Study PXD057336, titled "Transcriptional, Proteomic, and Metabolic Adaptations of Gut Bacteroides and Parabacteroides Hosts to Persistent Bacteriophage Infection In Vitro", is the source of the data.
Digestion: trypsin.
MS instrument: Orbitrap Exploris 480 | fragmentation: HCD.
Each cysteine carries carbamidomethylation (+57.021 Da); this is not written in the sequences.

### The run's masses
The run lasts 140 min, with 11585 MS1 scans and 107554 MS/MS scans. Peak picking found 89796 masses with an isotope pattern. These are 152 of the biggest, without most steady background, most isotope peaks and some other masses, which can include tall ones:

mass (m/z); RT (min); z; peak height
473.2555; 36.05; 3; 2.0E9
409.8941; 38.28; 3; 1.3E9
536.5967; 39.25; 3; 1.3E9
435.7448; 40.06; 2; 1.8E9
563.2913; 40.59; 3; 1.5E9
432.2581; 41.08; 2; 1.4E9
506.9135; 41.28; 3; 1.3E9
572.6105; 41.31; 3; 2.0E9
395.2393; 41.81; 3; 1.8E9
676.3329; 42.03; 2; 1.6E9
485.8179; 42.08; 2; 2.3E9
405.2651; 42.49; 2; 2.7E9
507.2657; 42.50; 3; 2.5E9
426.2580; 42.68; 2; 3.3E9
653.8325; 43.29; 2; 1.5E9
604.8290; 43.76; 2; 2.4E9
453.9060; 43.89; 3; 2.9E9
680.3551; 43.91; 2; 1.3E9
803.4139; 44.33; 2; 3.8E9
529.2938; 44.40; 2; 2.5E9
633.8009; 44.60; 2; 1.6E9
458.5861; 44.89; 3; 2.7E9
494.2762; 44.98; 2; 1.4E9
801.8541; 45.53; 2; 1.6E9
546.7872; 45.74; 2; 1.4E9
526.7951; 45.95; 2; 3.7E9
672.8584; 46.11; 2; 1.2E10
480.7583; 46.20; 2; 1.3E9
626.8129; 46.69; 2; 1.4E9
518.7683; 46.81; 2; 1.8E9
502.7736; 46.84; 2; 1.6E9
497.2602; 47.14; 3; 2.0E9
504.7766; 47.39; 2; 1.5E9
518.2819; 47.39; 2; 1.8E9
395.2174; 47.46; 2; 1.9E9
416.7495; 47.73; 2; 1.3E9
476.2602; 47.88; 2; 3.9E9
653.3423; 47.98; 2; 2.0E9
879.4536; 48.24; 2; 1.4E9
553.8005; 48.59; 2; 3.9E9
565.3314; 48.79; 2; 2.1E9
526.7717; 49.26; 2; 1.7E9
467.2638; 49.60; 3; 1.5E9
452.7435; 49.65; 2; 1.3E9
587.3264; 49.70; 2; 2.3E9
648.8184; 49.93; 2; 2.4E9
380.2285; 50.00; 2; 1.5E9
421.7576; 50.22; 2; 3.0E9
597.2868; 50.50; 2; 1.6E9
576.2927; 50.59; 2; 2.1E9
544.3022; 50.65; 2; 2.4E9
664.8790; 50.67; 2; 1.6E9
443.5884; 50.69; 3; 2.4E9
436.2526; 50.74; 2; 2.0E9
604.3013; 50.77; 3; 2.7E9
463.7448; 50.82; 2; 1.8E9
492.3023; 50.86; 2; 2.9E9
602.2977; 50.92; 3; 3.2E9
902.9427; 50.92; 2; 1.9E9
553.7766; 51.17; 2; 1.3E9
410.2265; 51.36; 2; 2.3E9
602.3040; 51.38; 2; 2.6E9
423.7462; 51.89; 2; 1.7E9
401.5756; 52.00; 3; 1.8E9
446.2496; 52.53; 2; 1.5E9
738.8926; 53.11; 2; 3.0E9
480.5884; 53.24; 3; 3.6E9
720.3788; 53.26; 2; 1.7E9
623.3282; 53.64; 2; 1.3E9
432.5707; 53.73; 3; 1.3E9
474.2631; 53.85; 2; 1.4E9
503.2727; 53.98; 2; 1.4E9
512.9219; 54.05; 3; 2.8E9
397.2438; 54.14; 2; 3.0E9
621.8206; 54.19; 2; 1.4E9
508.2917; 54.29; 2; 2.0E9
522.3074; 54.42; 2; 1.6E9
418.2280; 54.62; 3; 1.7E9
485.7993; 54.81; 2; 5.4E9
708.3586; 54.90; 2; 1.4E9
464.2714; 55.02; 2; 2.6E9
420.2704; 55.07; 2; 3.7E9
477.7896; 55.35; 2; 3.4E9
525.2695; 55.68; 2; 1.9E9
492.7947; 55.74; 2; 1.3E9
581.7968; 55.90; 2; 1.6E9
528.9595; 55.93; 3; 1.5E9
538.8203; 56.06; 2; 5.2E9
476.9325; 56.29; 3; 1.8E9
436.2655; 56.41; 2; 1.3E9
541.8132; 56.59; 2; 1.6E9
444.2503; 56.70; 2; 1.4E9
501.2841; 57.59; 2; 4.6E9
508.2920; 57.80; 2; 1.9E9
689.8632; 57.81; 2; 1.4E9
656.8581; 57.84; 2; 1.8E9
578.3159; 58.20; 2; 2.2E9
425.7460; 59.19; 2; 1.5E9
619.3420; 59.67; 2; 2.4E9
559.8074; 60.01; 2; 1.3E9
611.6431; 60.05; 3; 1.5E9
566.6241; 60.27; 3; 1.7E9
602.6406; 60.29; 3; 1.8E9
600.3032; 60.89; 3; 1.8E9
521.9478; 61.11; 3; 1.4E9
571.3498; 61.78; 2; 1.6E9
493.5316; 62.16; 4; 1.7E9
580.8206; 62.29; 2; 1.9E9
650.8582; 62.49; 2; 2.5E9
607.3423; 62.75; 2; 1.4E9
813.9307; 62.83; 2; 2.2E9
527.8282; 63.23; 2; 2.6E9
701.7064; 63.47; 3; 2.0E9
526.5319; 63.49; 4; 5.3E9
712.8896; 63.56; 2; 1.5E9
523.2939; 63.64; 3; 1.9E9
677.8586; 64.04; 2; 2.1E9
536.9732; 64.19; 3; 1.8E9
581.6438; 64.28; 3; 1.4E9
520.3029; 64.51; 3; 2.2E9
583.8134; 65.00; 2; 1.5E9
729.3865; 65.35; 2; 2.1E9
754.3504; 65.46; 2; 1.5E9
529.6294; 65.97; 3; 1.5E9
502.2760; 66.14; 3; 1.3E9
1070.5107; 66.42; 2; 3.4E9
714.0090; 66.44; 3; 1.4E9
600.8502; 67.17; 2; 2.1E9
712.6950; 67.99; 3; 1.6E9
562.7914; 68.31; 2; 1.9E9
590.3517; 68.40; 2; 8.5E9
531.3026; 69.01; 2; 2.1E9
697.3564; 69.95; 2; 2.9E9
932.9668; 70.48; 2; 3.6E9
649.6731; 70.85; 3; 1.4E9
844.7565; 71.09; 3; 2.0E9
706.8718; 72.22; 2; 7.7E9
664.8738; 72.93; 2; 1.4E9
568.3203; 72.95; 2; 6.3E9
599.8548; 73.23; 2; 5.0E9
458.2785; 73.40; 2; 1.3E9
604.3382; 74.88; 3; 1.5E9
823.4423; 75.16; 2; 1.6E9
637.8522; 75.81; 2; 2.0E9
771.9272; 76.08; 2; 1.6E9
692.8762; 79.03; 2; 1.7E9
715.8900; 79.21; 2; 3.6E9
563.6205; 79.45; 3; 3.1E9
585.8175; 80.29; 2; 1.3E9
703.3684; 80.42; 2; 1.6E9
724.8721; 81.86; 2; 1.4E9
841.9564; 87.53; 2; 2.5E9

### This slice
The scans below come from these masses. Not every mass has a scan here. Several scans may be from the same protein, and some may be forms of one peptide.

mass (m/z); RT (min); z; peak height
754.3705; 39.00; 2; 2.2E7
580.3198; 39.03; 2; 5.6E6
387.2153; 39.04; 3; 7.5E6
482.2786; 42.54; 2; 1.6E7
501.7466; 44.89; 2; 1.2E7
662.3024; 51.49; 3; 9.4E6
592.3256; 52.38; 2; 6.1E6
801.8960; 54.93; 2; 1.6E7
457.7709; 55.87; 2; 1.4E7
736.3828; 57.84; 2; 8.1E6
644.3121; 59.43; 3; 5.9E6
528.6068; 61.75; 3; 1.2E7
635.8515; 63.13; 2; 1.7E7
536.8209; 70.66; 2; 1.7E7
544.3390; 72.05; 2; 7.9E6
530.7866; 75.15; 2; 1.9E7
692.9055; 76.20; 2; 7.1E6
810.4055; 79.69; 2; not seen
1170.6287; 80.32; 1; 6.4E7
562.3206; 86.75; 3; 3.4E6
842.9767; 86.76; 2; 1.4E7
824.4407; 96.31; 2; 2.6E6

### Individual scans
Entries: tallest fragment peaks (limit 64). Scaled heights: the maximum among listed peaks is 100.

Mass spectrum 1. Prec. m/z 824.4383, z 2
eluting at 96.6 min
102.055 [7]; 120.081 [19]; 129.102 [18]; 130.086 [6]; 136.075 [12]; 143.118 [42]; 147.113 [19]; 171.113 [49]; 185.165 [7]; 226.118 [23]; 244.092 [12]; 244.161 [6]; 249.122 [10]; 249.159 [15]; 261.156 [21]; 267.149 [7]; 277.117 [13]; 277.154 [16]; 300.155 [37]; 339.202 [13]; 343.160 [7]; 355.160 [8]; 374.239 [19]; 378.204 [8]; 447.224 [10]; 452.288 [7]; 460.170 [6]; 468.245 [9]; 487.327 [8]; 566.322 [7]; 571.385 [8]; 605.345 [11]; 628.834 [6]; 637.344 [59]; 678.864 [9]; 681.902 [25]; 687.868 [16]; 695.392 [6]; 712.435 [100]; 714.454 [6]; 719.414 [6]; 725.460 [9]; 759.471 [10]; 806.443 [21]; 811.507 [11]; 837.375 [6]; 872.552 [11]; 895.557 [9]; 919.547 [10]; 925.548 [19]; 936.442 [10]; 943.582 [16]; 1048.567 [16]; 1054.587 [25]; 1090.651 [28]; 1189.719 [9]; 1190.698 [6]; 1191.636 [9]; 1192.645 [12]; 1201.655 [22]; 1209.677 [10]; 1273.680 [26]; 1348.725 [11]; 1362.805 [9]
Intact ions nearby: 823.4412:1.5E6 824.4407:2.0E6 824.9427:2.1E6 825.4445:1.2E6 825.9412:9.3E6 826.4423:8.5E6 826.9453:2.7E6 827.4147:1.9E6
Ions assigned:
y1 +K: 147.113
y2 +N: 261.156
y3 +L: 374.239
y4 +I: 487.327
y6 +PQ: 712.435
y7 +V: 811.507
y8 +N: 925.548
y9 +E: 1054.587
y10 +F: 1201.655
y11 +F: 1348.725
b2 +AV: 171.113
b3 +E: 300.155
b4 +F: 447.224
b7 +FEN: 837.375
b8 +V: 936.442
y1-18: 129.102
y1-17: 130.086
a2: 143.118
int(PQ): 226.118
int(EN): 244.092
int(EF-28): 249.122
int(EF): 277.117
int(PQI): 339.202
int(ENV): 343.160
int(PQIL): 452.288
imm. E: 102.055
imm. F: 120.081
Call: AVEFFENVPQILNK
Confidence: 0.99
Protein: UvrABC system protein A (uvrA_2, A0A6N2U9Z4, Bacteroides intestinalis)

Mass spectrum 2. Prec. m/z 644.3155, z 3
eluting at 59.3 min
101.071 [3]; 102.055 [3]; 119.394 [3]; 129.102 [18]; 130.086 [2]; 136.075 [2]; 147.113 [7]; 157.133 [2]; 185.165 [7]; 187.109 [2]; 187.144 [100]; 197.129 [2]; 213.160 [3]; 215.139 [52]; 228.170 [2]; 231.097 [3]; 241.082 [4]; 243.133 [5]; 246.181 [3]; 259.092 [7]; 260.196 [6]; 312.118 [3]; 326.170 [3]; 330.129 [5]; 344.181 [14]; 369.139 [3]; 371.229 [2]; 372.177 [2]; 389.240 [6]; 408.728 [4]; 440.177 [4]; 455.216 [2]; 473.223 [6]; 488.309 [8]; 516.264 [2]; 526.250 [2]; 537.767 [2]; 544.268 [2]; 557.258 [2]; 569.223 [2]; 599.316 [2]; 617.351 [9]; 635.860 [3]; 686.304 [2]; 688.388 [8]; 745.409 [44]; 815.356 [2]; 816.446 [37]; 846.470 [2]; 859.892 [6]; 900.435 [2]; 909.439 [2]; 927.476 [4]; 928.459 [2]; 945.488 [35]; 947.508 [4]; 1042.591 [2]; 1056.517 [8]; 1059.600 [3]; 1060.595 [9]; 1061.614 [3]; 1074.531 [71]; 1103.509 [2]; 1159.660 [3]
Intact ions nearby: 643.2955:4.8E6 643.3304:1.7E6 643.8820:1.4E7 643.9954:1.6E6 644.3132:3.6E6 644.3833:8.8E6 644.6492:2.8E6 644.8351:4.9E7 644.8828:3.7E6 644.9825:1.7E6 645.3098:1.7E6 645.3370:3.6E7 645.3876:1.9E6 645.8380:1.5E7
Ions assigned:
y1 +K: 147.113
y2 +I: 260.196
y3^2 +L: 187.144
y4 +D: 488.309
y5 +E: 617.351
y6 +A: 688.388
y10: 1074.531
y10^2: 537.767
y1-18: 129.102
y1-17: 130.086
y10-18: 1056.517
imm. E: 102.055
imm. Y: 136.075
Call: YIYIDTSDAEAAEDLIK at M+1
Confidence: 0.90
Likely interfering peptide: TLEEAGAEVELK (2+, m/z 644.83): b2 215.139, b3 344.181, y3 389.240, b4 473.223, y7 745.409, y8 816.446, b9 900.435, y9 945.488

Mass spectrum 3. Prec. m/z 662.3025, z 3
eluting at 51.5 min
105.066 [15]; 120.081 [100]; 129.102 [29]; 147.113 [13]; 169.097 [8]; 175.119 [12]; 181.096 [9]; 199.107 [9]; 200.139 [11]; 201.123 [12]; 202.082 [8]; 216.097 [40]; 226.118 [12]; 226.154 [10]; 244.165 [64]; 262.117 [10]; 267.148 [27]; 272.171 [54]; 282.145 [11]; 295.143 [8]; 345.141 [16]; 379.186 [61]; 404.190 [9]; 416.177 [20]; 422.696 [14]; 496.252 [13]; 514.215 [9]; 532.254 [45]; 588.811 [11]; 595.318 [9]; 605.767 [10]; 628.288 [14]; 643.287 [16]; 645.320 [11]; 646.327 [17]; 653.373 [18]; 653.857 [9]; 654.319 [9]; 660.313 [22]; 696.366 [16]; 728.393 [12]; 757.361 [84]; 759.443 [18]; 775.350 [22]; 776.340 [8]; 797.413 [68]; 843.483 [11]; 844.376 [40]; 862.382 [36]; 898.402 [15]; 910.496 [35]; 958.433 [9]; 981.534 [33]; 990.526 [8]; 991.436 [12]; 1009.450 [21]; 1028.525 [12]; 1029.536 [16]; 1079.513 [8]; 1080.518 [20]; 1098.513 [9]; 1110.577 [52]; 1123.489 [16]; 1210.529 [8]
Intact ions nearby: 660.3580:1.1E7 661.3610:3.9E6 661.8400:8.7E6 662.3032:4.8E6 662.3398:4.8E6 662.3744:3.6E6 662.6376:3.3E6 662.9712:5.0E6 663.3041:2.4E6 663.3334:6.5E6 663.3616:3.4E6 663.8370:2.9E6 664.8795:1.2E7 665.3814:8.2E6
Ions assigned:
y1 +K: 147.113
y2 +P: 244.165
y3 +C: 404.190
y6 +QGA: 660.313
y7 +P: 757.361
y7^2: 379.186
y8^2 +S: 422.696
y9 +N: 958.433
y15^2: 844.376
b5: 532.254
y1-18: 129.102
y2-18: 226.154
y6-17: 643.287
b6-18: 628.288
b7-18: 775.350
b7-17: 776.340
b8-18: 862.382
b9-18: 1009.450
b10-18: 1123.489
b11-18: 1210.529
b11-18^2: 605.767
a2: 199.107
int(PA): 169.097
int(NS): 202.082
int(PQ): 226.118
int(NF): 262.117
imm. F: 120.081
Call: EPAPHNFSFNSPQGACPK
Confidence: 0.99
Protein: UvrABC system protein A (uvrA_2, A0A6N2U9Z4, Bacteroides intestinalis)

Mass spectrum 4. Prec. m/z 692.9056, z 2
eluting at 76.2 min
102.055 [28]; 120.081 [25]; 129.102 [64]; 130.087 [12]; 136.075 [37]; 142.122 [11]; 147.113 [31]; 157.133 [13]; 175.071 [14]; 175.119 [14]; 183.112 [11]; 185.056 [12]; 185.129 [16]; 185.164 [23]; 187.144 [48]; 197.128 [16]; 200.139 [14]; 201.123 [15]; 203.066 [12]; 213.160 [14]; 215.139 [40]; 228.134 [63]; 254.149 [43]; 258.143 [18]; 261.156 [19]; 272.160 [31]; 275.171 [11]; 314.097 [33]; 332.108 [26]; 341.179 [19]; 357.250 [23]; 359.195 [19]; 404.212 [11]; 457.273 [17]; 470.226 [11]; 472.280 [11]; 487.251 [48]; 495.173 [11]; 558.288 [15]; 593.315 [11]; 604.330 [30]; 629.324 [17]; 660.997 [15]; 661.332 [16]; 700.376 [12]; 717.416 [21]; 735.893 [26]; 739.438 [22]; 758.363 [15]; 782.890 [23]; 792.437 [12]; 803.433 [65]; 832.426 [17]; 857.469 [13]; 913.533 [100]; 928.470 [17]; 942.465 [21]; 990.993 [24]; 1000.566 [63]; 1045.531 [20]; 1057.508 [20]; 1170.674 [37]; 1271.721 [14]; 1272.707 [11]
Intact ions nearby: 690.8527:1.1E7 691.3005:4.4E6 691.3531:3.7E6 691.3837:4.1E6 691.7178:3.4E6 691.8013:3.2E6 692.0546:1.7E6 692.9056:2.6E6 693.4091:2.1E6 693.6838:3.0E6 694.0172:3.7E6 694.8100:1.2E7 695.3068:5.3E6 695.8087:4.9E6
Ions assigned:
y1 +K: 147.113
y2 +Q: 275.171
y3 +E: 404.212
y5 +SI: 604.330
y6 +I: 717.416
y8 +PV: 913.533
y8^2: 457.273
y9 +S: 1000.566
y11 +GL: 1170.674
y12 +T: 1271.721
b2 +IT: 215.139
b3 +G: 272.160
b5 +LS: 472.280
y1-18: 129.102
y1-17: 130.087
y2-17: 258.143
b2-18: 197.128
b3-18: 254.149
a2: 187.144
int(TGLS): 359.195
imm. E: 102.055
Call: ITGLSPVISIEQK
Confidence: 0.99
Protein: UvrABC system protein A (uvrA_2, A0A6N2U9Z4, Bacteroides intestinalis)
Likely interfering peptide: DSEYLATLKEGIEAAPENK (3+, m/z 693.34): b2 203.066, y2 261.156, b3 332.108, y4 487.251, b4 495.173, y5 558.288, y6 629.324, y7 758.363, y9 928.470, y10 1057.508

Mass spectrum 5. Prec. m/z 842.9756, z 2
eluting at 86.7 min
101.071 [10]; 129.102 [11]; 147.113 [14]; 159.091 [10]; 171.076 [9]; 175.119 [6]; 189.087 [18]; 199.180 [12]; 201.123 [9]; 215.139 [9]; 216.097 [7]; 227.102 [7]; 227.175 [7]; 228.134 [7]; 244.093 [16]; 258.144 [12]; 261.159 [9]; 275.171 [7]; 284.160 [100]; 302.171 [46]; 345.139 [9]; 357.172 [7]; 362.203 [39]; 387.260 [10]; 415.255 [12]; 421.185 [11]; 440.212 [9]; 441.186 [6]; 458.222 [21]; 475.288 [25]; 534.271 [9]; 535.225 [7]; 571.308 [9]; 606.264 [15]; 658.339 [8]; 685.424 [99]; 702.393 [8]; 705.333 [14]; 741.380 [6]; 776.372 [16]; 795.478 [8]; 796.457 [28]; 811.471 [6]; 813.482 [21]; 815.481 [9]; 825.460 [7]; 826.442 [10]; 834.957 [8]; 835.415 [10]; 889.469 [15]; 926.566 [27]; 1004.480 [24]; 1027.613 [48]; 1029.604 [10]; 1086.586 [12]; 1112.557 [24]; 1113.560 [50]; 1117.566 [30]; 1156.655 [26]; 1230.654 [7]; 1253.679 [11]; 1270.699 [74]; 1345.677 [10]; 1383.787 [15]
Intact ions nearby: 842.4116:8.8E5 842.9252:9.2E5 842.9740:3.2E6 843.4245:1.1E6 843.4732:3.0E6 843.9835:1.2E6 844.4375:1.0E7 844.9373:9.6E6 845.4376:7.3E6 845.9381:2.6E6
Ions assigned:
y1 +K: 147.113
y2 +Q: 275.171
y3 +S: 362.203
y4 +L: 475.288
y6 +PI: 685.424
y7 +Q: 813.482
y8 +L: 926.566
y9 +T: 1027.613
y10 +E: 1156.655
y11 +N: 1270.699
y12 +I: 1383.787
b2 +ST: 189.087
b3 +L: 302.171
b4 +I: 415.255
b6 +NE: 658.339
y1-18: 129.102
y2-17: 258.144
y7-18: 795.478
y7-17: 796.457
y11-17: 1253.679
b2-18: 171.076
b3-18: 284.160
b7-18: 741.380
a4: 387.260
int(LI-28): 199.180
int(LS): 201.123
int(TL): 215.139
int(SQ): 216.097
int(LI): 227.175
int(IN): 228.134
int(NE): 244.093
int(NET): 345.139
int(INET): 458.222
imm. Q: 101.071
Call: STLINETLQPILSQK
Confidence: 0.99
Protein: UvrABC system protein A (uvrA_2, A0A6N2U9Z4, Bacteroides intestinalis)

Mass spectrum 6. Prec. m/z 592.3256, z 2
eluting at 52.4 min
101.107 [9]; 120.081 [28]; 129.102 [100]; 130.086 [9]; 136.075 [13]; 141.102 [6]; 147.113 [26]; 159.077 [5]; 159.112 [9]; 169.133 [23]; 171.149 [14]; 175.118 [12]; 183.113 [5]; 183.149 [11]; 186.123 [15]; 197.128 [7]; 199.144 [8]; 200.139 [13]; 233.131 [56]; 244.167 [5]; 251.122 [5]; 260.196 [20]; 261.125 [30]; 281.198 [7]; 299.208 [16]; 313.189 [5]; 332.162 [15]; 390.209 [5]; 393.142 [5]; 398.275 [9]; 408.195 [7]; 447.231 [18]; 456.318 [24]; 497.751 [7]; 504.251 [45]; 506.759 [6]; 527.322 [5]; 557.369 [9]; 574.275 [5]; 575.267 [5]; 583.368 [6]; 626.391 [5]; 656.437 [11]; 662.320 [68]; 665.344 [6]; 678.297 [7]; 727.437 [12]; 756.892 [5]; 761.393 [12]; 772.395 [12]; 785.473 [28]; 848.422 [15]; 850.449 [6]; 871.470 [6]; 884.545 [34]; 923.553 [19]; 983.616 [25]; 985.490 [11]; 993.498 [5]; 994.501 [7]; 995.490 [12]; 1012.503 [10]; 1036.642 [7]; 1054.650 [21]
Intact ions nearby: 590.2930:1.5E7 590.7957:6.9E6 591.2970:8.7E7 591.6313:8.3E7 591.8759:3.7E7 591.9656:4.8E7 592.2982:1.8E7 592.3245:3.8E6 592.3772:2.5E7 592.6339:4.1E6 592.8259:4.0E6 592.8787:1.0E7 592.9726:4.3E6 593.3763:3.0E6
Ions assigned:
y1 +R: 175.118
y7: 772.395
y8 +V: 871.470
y9 +N: 985.490
b2 +VV: 199.144
b3 +N: 313.189
a2: 171.149
Call: VVNVDQSPLGR
Confidence: 0.90
Protein: UvrABC system protein A (uvrA_2, A0A6N2U9Z4, Bacteroides intestinalis)
Likely interfering peptide: KAVVEVTPVLK (2+, m/z 591.88): y1 147.113, b2 200.139, y2 260.196, b3 299.208, b4 398.275, y4 456.318, b5 527.322, y5 557.369, b6 626.391, y6 656.437, b7 727.437, y7 785.473, y8 884.545, b9 923.553, y9 983.616, b10 1036.642, y10 1054.650

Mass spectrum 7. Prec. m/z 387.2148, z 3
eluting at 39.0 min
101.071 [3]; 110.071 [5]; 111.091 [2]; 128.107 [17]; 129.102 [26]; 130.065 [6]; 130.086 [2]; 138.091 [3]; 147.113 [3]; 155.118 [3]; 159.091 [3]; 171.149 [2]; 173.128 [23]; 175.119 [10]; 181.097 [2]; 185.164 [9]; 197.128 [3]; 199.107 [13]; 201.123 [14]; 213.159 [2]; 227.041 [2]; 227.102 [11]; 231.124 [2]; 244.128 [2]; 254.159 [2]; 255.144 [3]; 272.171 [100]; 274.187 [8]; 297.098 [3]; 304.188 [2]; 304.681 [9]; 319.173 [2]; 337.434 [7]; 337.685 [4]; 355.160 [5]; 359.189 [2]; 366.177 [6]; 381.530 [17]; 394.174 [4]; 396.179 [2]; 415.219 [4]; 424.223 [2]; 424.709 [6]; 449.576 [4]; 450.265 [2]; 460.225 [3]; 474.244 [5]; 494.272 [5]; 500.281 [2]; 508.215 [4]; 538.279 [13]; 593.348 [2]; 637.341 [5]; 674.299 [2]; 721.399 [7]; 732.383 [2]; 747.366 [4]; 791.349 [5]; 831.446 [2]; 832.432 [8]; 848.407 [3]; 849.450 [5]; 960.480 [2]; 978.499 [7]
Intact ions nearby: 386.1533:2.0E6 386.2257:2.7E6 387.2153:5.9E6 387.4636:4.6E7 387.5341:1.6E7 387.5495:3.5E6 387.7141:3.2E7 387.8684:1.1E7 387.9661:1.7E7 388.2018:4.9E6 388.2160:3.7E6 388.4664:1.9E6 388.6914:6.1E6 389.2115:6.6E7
Ions assigned:
y1 +R: 175.119
y2 +V: 274.187
y6: 747.366
y7 +T: 848.407
y7^2: 424.709
y8^2 +V: 474.244
b2 +LV: 213.159
a2: 185.164
Call: LVVTDKDDVR
Confidence: 0.90
Protein: UvrABC system protein A (uvrA_2, A0A6N2U9Z4, Bacteroides intestinalis)

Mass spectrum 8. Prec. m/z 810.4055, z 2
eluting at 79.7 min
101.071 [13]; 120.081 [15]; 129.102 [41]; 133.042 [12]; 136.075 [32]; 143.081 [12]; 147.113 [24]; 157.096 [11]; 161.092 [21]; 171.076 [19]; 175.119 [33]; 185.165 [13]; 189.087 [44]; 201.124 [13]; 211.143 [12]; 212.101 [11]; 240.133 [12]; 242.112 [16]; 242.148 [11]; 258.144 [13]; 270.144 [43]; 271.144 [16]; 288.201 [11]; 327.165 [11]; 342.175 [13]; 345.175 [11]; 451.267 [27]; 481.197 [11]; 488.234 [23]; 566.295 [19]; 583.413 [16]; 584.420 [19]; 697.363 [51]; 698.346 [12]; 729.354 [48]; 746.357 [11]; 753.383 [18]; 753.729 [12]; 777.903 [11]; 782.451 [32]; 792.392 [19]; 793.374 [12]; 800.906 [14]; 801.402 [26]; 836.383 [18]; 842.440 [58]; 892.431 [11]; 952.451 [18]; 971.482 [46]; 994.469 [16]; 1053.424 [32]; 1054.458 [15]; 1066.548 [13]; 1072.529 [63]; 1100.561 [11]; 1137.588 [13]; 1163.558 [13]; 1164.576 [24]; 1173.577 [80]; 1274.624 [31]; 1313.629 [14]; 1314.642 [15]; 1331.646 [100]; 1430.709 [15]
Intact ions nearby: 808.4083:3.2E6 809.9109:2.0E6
Ions assigned:
y1 +R: 175.119
y2 +L: 288.201
y3 +Y: 451.267
y4 +D: 566.295
y5 +Y: 729.354
y6 +I: 842.440
y7 +E: 971.482
y8 +T: 1072.529
y9 +T: 1173.577
y10 +T: 1274.624
y11 +G: 1331.646
y12 +V: 1430.709
b2 +ST: 189.087
b4 +VG: 345.175
y11-18: 1313.629
b2-18: 171.076
b3-18: 270.144
b4-18: 327.165
a2: 161.092
int(VG-28): 129.102
int(VG): 157.096
int(TV): 201.124
int(TVG-18): 240.133
int(TVG): 258.144
imm. Y: 136.075
y11-18 iso1: 1314.642
Call: STVGTTTEIYDYLR at M+1
Confidence: 0.99
Protein: UvrABC system protein A (uvrA_2, A0A6N2U9Z4, Bacteroides intestinalis)

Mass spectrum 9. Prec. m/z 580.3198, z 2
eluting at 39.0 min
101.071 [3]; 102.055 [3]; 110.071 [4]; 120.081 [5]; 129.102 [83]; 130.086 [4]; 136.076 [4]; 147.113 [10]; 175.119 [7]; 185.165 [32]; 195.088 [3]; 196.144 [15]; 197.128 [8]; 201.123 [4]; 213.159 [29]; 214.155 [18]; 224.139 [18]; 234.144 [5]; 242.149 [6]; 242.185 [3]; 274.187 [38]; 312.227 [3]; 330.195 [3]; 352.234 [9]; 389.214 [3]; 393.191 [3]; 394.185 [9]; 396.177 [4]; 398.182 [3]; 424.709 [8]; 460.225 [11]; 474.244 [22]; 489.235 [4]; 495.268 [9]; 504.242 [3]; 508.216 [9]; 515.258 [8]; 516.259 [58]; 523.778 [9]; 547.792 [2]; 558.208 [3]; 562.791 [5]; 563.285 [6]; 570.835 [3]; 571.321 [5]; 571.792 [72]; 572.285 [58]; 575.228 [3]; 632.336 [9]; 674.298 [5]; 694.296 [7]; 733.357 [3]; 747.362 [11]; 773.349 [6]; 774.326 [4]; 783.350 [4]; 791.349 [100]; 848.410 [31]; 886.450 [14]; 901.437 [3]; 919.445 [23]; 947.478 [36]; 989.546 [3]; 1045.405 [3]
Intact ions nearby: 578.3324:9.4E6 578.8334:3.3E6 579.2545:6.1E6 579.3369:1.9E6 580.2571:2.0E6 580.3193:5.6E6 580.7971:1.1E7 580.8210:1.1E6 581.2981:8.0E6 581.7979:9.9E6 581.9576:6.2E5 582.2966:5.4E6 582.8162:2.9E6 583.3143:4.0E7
Same neutral mass as scan 7, in a different charge state and at about the same time. The peaks in common include that scan's b2, y1, y2, y6, y7, y7^2 and y8^2.
Ions assigned:
y1 +R: 175.119
y2 +V: 274.187
y3 +D: 389.214
y4 +D: 504.242
y5 +K: 632.336
y6 +D: 747.362
y7 +T: 848.410
y7^2: 424.709
y8 +V: 947.478
y8^2: 474.244
y9^2 +V: 523.778
b2 +LV: 213.159
b3 +V: 312.227
b8: 886.450
y9-17^2: 515.258
a2: 185.165
Call: LVVTDKDDVR
Confidence: 0.99
Protein: UvrABC system protein A (uvrA_2, A0A6N2U9Z4, Bacteroides intestinalis)
Likely interfering peptide: QLKPWNCSK (2+, m/z 580.80): y1 147.113, y2 234.144, b2 242.149, y4 508.216, y5 694.296, y6 791.349, y7 919.445

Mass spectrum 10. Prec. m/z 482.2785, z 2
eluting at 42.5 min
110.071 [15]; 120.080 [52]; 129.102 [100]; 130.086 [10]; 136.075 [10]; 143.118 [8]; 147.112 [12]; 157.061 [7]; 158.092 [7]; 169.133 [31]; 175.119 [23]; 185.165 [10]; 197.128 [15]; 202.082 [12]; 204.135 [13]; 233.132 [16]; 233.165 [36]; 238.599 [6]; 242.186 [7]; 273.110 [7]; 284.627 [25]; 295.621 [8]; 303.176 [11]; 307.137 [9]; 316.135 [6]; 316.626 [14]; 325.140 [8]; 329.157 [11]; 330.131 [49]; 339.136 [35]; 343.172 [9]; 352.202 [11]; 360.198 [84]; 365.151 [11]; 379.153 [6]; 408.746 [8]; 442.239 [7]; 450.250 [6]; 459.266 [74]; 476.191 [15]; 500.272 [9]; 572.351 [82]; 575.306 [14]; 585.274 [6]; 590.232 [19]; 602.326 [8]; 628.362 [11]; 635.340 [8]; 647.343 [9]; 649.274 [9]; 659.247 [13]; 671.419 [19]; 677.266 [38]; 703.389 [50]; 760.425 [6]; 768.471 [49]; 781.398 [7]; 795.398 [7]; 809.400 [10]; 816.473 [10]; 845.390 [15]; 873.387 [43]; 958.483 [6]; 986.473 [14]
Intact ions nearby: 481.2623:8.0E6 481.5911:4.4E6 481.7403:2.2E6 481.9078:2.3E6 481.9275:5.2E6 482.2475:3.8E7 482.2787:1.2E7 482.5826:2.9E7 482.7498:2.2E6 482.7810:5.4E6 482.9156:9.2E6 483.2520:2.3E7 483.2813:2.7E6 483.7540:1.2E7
Ions assigned:
y2 +KG: 204.135
y5 +EEL: 575.306
y6 +K: 703.389
y6^2: 352.202
y7 +L: 816.473
y7^2: 408.746
b5: 647.343
b6 +L: 760.425
a2: 233.165
imm. F: 120.080
Call: FLKEELKG
Confidence: 0.99
Protein: UvrABC system protein A (uvrA_2, A0A6N2U9Z4, Bacteroides intestinalis)
Likely interfering peptide: RGDM(ox)NSPVLVGGAR (3+, m/z 482.25): y1 175.119, y3 303.176, b3 329.157, y4 360.198, y5 459.266, b4 476.191, y6 572.351, b5 590.232, y7 671.419, b6 677.266, y8 768.471, b8 873.387, b9 986.473

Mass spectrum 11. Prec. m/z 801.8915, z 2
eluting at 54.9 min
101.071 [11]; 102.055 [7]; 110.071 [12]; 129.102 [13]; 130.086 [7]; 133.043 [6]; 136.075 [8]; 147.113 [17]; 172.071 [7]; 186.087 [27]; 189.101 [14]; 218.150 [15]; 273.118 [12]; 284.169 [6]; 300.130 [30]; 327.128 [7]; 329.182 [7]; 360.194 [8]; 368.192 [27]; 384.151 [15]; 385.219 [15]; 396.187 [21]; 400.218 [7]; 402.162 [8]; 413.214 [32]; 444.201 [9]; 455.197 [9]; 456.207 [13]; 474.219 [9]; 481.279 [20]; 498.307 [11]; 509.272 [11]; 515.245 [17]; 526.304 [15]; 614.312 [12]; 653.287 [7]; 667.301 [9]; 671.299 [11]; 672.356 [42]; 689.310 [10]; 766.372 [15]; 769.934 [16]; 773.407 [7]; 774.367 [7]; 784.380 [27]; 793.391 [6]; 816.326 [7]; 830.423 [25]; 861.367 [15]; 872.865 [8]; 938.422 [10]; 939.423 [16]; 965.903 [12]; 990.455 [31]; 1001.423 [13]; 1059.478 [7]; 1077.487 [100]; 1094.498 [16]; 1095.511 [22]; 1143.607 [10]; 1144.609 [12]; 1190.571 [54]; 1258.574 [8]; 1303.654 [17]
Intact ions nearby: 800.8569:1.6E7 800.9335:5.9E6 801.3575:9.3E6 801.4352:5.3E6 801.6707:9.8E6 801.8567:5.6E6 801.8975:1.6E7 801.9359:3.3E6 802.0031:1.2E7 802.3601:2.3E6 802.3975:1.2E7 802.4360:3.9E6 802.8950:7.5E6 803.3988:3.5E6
Ions assigned:
y1 +K: 147.113
y2 +A: 218.150
y6: 672.356
y7 +T: 773.407
y8 +G: 830.423
y9 +C: 990.455
y10 +S: 1077.487
y11 +L: 1190.571
y12 +L: 1303.654
b3 +GGG: 172.071
b4 +Q: 300.130
b5 +L: 413.214
y1-18: 129.102
y1-17: 130.086
y10-18: 1059.478
b5-17: 396.187
b6-17: 509.272
a5: 385.219
int(GQ): 186.087
imm. Q: 101.071
imm. E: 102.055
imm. C(cam): 133.043
Call: GGGQLLSCGTPEEVAK
Confidence: 0.99
Protein: UvrABC system protein A (uvrA_2, A0A6N2U9Z4, Bacteroides intestinalis)

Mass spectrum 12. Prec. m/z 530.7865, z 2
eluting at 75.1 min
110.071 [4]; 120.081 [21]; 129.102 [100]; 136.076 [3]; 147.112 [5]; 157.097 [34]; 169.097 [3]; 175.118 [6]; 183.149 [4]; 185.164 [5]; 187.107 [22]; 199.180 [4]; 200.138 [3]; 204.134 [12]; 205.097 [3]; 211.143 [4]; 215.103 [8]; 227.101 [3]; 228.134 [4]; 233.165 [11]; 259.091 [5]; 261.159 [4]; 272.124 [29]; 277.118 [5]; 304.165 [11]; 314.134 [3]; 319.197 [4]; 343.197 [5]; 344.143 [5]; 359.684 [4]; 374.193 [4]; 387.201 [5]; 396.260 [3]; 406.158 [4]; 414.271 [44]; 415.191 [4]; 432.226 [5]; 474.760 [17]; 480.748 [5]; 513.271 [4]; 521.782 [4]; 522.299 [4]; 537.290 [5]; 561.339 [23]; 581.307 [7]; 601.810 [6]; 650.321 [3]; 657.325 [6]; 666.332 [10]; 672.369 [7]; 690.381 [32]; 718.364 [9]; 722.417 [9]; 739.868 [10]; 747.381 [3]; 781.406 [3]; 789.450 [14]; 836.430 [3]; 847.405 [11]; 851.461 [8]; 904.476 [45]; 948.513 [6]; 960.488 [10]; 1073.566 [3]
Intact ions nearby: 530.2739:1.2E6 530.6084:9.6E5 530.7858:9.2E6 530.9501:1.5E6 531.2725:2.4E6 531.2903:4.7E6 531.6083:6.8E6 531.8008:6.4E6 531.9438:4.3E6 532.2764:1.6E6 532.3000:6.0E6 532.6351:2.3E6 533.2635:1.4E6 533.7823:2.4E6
Ions assigned:
y1 +K: 147.112
y2 +G: 204.134
y4 +PL: 414.271
y5 +F: 561.339
y6 +E: 690.381
y7 +V: 789.450
y8 +D: 904.476
b2 +GV: 157.097
b3 +D: 272.124
y2-17: 187.107
y4-18: 396.260
y6-18: 672.369
a2: 129.102
prec-18^2: 521.782
int(PL-28): 183.149
int(PL): 211.143
int(VD): 215.103
int(EF): 277.118
int(DVE): 344.143
imm. F: 120.081
Call: GVDVEFPLGK
Confidence: 0.99
Protein: UvrABC system protein A (uvrA_2, A0A6N2U9Z4, Bacteroides intestinalis)
Likely interfering peptide: IFEEIIEHGYSVR (3+, m/z 531.27): y1 175.118, b2 261.159, y5 581.307, y6 718.364, y7 847.405, y8 960.488, y9 1073.566

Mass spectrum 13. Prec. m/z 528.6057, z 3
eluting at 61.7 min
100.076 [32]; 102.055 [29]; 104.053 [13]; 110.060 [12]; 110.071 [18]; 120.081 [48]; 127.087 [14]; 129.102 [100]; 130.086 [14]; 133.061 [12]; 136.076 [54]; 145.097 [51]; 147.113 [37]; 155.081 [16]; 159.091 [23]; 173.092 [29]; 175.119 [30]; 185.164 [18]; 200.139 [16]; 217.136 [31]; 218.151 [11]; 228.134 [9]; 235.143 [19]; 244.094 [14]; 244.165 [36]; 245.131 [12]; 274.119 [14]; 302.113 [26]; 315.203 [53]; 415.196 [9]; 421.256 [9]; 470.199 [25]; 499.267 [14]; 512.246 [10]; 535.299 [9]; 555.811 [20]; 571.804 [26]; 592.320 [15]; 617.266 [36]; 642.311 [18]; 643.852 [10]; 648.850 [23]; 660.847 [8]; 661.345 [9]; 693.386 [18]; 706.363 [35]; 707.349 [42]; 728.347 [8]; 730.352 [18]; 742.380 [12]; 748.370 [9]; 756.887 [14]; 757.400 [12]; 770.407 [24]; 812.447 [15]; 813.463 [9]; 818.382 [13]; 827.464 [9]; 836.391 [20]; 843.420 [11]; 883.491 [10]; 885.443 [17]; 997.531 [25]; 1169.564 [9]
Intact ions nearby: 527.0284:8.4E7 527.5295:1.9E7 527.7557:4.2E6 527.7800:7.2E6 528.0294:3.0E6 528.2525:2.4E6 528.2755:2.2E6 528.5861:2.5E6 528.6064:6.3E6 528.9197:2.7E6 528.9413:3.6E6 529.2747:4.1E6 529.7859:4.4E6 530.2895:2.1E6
Ions assigned:
y1 +K: 147.113
y2 +P: 244.165
y3 +A: 315.203
y6 +DPD: 642.311
y7 +K: 770.407
y8 +L: 883.491
y9 +N: 997.531
y9^2: 499.267
y10^2 +I: 555.811
y11^2 +W: 648.850
y12^2 +D: 706.363
y13^2 +T: 756.887
b2 +AT: 173.092
y1-18: 129.102
y1-17: 130.086
y13-17^2: 748.370
b2-18: 155.081
a2: 145.097
int(DWI): 415.196
imm. W: 159.091
Call: ATDWINLKDPDAPK
Confidence: 0.99
Protein: Substrate import-associated zinc metallohydrolase lipoprotein (DWX27_11290, A0AAQ0RSU8, Bacteroides intestinalis)

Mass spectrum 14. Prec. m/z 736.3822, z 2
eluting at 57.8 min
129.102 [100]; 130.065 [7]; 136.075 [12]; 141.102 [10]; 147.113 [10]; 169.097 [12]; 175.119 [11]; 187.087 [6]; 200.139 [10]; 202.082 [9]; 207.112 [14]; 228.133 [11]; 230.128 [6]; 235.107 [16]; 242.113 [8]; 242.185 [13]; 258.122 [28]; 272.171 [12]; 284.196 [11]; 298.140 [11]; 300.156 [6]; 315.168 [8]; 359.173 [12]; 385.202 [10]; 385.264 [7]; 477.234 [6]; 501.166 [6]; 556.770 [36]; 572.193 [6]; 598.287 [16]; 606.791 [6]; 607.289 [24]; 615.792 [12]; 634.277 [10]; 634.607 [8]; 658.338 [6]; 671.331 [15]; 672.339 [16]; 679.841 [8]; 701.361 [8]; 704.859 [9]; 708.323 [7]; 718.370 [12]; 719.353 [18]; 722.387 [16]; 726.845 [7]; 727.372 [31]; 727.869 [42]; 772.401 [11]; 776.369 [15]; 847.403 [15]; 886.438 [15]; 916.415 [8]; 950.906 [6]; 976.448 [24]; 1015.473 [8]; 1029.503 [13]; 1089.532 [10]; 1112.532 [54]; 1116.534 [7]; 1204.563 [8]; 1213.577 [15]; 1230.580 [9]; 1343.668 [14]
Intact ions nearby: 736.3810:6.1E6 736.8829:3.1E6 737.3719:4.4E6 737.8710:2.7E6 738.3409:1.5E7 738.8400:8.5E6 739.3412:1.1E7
Ions assigned: no assignments
Call: unidentified
A peptide near this m/z would explain some peaks: AWTPENANSDIPR (2+, m/z 735.85): y1 175.119, b2 258.122, y2 272.171, b3 359.173, y6 701.361, y8 886.438, y9 1015.473, y10 1112.532, y11 1213.577

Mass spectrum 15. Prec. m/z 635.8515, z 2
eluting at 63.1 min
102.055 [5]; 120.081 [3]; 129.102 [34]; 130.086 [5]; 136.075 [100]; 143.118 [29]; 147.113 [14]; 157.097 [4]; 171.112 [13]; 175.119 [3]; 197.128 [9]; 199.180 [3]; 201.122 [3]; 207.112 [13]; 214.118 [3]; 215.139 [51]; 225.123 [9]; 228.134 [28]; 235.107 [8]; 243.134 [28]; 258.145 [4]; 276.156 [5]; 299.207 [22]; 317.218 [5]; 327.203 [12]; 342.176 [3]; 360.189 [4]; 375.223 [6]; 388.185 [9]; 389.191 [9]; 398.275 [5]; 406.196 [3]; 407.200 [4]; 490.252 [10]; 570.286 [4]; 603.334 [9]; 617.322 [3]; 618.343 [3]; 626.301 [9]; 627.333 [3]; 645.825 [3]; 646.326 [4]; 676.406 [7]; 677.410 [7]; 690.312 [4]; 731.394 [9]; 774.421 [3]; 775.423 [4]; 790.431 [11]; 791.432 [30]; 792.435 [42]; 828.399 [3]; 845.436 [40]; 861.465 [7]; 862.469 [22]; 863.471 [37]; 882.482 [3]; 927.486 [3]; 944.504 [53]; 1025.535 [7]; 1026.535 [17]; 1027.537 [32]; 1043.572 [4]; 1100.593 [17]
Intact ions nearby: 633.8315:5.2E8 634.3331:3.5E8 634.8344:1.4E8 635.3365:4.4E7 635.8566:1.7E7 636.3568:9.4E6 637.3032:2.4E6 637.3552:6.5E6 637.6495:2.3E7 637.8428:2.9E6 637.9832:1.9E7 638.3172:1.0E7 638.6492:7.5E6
Ions assigned:
y1 +K: 147.113
y2 +E: 276.156
y3 +V: 375.223
y4 +D: 490.252
y5 +I: 603.334
y6 +Q: 731.394
y7 +N: 845.436
y8 +V: 944.504
y9 +V: 1043.572
y10 +G: 1100.593
b2 +GL: 171.112
b3 +G: 228.134
b4 +V: 327.203
y1-18: 129.102
y1-17: 130.086
y2-18: 258.145
a2: 143.118
a4: 299.207
int(VNQ): 342.176
imm. E: 102.055
Call: GLGVVNQIDVEK
Confidence: 0.99
Protein: UvrABC system protein A (uvrA_2, A0A6N2U9Z4, Bacteroides intestinalis)

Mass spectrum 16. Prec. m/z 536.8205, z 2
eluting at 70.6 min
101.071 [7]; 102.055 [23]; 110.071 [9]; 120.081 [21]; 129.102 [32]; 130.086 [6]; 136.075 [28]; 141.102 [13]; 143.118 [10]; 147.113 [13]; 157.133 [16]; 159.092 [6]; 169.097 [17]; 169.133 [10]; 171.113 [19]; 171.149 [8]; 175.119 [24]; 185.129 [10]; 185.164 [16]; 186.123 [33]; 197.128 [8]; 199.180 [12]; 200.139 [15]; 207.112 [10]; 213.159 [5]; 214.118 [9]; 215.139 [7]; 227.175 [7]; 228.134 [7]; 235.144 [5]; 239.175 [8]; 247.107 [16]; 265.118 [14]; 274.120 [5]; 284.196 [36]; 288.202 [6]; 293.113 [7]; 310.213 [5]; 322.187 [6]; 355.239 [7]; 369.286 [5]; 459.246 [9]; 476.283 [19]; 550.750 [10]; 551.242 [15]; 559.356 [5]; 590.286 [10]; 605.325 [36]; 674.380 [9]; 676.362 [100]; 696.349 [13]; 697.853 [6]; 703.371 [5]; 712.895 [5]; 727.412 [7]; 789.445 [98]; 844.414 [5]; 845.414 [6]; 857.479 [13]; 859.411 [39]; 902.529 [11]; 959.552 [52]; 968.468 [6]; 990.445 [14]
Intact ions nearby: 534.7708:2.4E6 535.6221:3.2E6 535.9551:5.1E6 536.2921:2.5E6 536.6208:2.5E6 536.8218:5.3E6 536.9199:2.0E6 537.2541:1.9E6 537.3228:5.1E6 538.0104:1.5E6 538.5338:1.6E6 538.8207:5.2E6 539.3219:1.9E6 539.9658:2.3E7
Ions assigned:
y1 +R: 175.119
y4 +SLT: 476.283
y5 +E: 605.325
y6 +A: 676.362
y7 +L: 789.445
y8 +I: 902.529
y9 +G: 959.552
b2 +IG: 171.113
b3 +I: 284.196
a2: 143.118
imm. E: 102.055
Call: IGILAESLTR
Confidence: 0.99
Protein: Tat pathway signal sequence (BILFYP9_02628, A0A6N2VRR2, Bacteroides intestinalis)

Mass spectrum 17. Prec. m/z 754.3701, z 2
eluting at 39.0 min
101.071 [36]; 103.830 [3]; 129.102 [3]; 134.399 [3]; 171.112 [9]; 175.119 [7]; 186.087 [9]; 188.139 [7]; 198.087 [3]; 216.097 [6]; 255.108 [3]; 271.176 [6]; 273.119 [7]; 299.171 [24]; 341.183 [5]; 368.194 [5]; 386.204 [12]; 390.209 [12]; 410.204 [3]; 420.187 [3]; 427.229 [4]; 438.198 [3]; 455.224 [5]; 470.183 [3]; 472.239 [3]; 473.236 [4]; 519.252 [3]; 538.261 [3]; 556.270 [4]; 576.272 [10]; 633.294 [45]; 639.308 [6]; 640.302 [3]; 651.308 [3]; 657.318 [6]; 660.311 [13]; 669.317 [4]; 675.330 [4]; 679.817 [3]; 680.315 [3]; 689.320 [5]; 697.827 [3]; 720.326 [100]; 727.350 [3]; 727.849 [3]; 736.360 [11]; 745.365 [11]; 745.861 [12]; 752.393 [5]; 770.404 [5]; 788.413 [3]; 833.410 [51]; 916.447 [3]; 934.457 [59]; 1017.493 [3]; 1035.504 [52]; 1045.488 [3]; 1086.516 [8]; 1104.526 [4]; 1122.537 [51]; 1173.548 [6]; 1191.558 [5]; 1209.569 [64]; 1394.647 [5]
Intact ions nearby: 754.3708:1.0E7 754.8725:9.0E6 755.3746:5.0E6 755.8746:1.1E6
Ions assigned:
y1 +R: 175.119
y3 +SQ: 390.209
y4 +E: 519.252
y5 +G: 576.272
y6 +G: 633.294
y7 +S: 720.326
y8 +L: 833.410
y9 +T: 934.457
y10 +T: 1035.504
y11 +S: 1122.537
y12 +S: 1209.569
y13^2 +Q: 669.317
y14 +G: 1394.647
y14^2: 697.827
b2 +LG: 171.112
b3 +Q: 299.171
b4 +S: 386.204
b5 +S: 473.236
b7 +TT: 675.330
b8 +L: 788.413
y9-18: 916.447
y10-18: 1017.493
y11-18: 1104.526
y12-18: 1191.558
y13-18^2: 660.311
y14-17^2: 689.320
b4-18: 368.194
b5-18: 455.224
b6-18: 556.270
b7-18: 657.318
b8-18: 770.404
a3: 271.176
prec-18^2: 745.365
prec-17^2: 745.861
int(GQ): 186.087
int(QS-18): 198.087
int(QS): 216.097
int(GQS-18): 255.108
int(GQS): 273.119
imm. Q: 101.071
Call: LGQSSTTLSGGESQR
Confidence: 0.99
Protein: UvrABC system protein A (uvrA_2, A0A6N2U9Z4, Bacteroides intestinalis)

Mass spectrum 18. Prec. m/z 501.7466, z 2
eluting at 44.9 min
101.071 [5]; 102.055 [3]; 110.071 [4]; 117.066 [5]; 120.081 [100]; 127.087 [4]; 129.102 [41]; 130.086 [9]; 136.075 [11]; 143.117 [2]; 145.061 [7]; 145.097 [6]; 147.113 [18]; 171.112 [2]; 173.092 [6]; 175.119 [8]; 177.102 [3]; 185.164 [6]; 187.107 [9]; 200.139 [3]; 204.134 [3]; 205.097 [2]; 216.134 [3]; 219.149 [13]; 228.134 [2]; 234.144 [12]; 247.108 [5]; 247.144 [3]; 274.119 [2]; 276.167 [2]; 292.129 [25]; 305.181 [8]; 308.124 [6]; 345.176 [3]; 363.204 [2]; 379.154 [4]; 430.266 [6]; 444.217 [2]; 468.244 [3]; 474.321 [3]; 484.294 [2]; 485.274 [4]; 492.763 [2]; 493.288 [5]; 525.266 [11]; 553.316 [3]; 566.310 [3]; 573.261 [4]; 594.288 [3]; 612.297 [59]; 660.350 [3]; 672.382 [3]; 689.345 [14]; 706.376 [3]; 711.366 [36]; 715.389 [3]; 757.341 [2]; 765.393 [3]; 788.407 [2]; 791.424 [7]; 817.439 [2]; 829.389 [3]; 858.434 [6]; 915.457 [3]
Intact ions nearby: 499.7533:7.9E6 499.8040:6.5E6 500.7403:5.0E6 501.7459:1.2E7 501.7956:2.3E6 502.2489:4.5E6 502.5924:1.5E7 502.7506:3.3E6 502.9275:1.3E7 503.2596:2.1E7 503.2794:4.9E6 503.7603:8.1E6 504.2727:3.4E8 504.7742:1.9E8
Ions assigned:
y1 +K: 147.113
y2 +S: 234.144
y3 +A: 305.181
y4 +Y: 468.244
y5 +G: 525.266
y6 +S: 612.297
y7 +V: 711.366
y8 +F: 858.434
y9 +G: 915.457
b2 +SG: 145.061
b3 +F: 292.129
y1-18: 129.102
y1-17: 130.086
y2-18: 216.134
y6-18: 594.288
b3-18: 274.119
a2: 117.066
int(GF-28): 177.102
int(VS): 187.107
int(GF): 205.097
int(FV-28): 219.149
int(FV): 247.144
int(SGY): 308.124
imm. F: 120.081
imm. Y: 136.075
Call: SGFVSGYASK
Confidence: 0.99
Protein: Substrate import-associated zinc metallohydrolase lipoprotein (DWX27_11290, A0AAQ0RSU8, Bacteroides intestinalis)

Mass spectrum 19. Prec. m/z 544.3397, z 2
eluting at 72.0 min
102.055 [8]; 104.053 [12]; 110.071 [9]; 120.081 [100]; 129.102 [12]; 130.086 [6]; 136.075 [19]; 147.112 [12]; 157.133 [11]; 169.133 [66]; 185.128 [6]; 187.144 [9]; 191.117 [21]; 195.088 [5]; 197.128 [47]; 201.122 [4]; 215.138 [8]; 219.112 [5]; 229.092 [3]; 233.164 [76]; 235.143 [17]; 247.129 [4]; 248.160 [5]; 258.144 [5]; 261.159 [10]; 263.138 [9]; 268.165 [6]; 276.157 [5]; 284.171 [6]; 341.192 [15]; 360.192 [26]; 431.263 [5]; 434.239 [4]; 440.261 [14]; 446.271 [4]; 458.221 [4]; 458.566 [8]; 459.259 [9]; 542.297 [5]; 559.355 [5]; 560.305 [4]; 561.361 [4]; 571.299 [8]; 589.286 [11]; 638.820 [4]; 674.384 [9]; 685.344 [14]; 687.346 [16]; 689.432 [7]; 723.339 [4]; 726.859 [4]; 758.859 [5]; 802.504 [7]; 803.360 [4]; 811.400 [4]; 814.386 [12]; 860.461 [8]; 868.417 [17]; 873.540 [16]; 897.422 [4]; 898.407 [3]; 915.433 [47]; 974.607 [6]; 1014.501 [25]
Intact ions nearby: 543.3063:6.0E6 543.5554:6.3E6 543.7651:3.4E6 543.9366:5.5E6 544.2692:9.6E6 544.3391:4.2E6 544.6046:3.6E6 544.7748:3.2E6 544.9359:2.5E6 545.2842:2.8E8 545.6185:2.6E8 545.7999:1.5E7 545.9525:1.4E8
Ions assigned:
y1 +K: 147.112
y2 +T: 248.160
y5 +SLI: 561.361
y7 +LQ: 802.504
y8 +A: 873.540
b2 +LT: 215.138
y1-18: 129.102
y1-17: 130.086
b2-18: 197.128
b3-18: 268.165
a2: 187.144
Call: LTALQSLITK
Confidence: 0.99
Protein: histidine kinase (DWX27_13405, A0A3E4KX57, Bacteroides intestinalis)
Likely interfering peptide: FIPVYVTENMVGHK (3+, m/z 545.28): b2 261.159, y2 284.171, y3 341.192, y4 440.261, y5 571.299, y6 685.344, y7 814.386, y8 915.433, y9 1014.501

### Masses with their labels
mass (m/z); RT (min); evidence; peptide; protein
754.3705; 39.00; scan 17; LGQSSTTLSGGESQR; UvrABC system protein A (A0A6N2U9Z4)
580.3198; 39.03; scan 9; LVVTDKDDVR; UvrABC system protein A (A0A6N2U9Z4)
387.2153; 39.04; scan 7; LVVTDKDDVR; UvrABC system protein A (A0A6N2U9Z4)
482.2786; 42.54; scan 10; FLKEELKG; UvrABC system protein A (A0A6N2U9Z4)
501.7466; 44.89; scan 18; SGFVSGYASK; Substrate import-associated zinc metallohydrolase lipoprotein (A0AAQ0RSU8)
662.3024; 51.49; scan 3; EPAPHNFSFNSPQGACPK; UvrABC system protein A (A0A6N2U9Z4)
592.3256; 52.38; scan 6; VVNVDQSPLGR; UvrABC system protein A (A0A6N2U9Z4)
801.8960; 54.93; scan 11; GGGQLLSCGTPEEVAK; UvrABC system protein A (A0A6N2U9Z4)
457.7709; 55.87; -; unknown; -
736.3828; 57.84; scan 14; unknown; -
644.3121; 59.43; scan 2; YIYIDTSDAEAAEDLIK at M+1; -
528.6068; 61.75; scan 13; ATDWINLKDPDAPK; Substrate import-associated zinc metallohydrolase lipoprotein (A0AAQ0RSU8)
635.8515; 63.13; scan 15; GLGVVNQIDVEK; UvrABC system protein A (A0A6N2U9Z4)
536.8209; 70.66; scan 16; IGILAESLTR; Tat pathway signal sequence (A0A6N2VRR2)
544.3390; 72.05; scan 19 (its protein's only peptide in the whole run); LTALQSLITK; histidine kinase (A0A3E4KX57) (rests on one peptide)
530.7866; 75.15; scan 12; GVDVEFPLGK; UvrABC system protein A (A0A6N2U9Z4)
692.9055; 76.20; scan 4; ITGLSPVISIEQK; UvrABC system protein A (A0A6N2U9Z4)
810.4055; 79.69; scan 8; STVGTTTEIYDYLR at M+1; UvrABC system protein A (A0A6N2U9Z4)
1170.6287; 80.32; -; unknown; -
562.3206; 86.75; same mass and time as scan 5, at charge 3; STLINETLQPILSQK; UvrABC system protein A (A0A6N2U9Z4)
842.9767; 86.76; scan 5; STLINETLQPILSQK; UvrABC system protein A (A0A6N2U9Z4)
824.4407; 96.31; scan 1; AVEFFENVPQILNK; UvrABC system protein A (A0A6N2U9Z4)

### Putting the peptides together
- Scans 1, 3, 4, 5, 6, 7, 8, 9, 10, 11, 12, 15 and 17: 12 peptides of UvrABC system protein A (uvrA_2, A0A6N2U9Z4, Bacteroides intestinalis). These scans cover residues 80-92, 100-113, 211-220, 264-281, 284-295, 626-635, 648-662, 685-695, 796-809, 823-837, 911-926 and 935-942 of its 942 residues.
- Scans 13 and 18: 2 peptides of Substrate import-associated zinc metallohydrolase lipoprotein (DWX27_11290, A0AAQ0RSU8, Bacteroides intestinalis). These scans cover residues 204-227 of its 309 residues.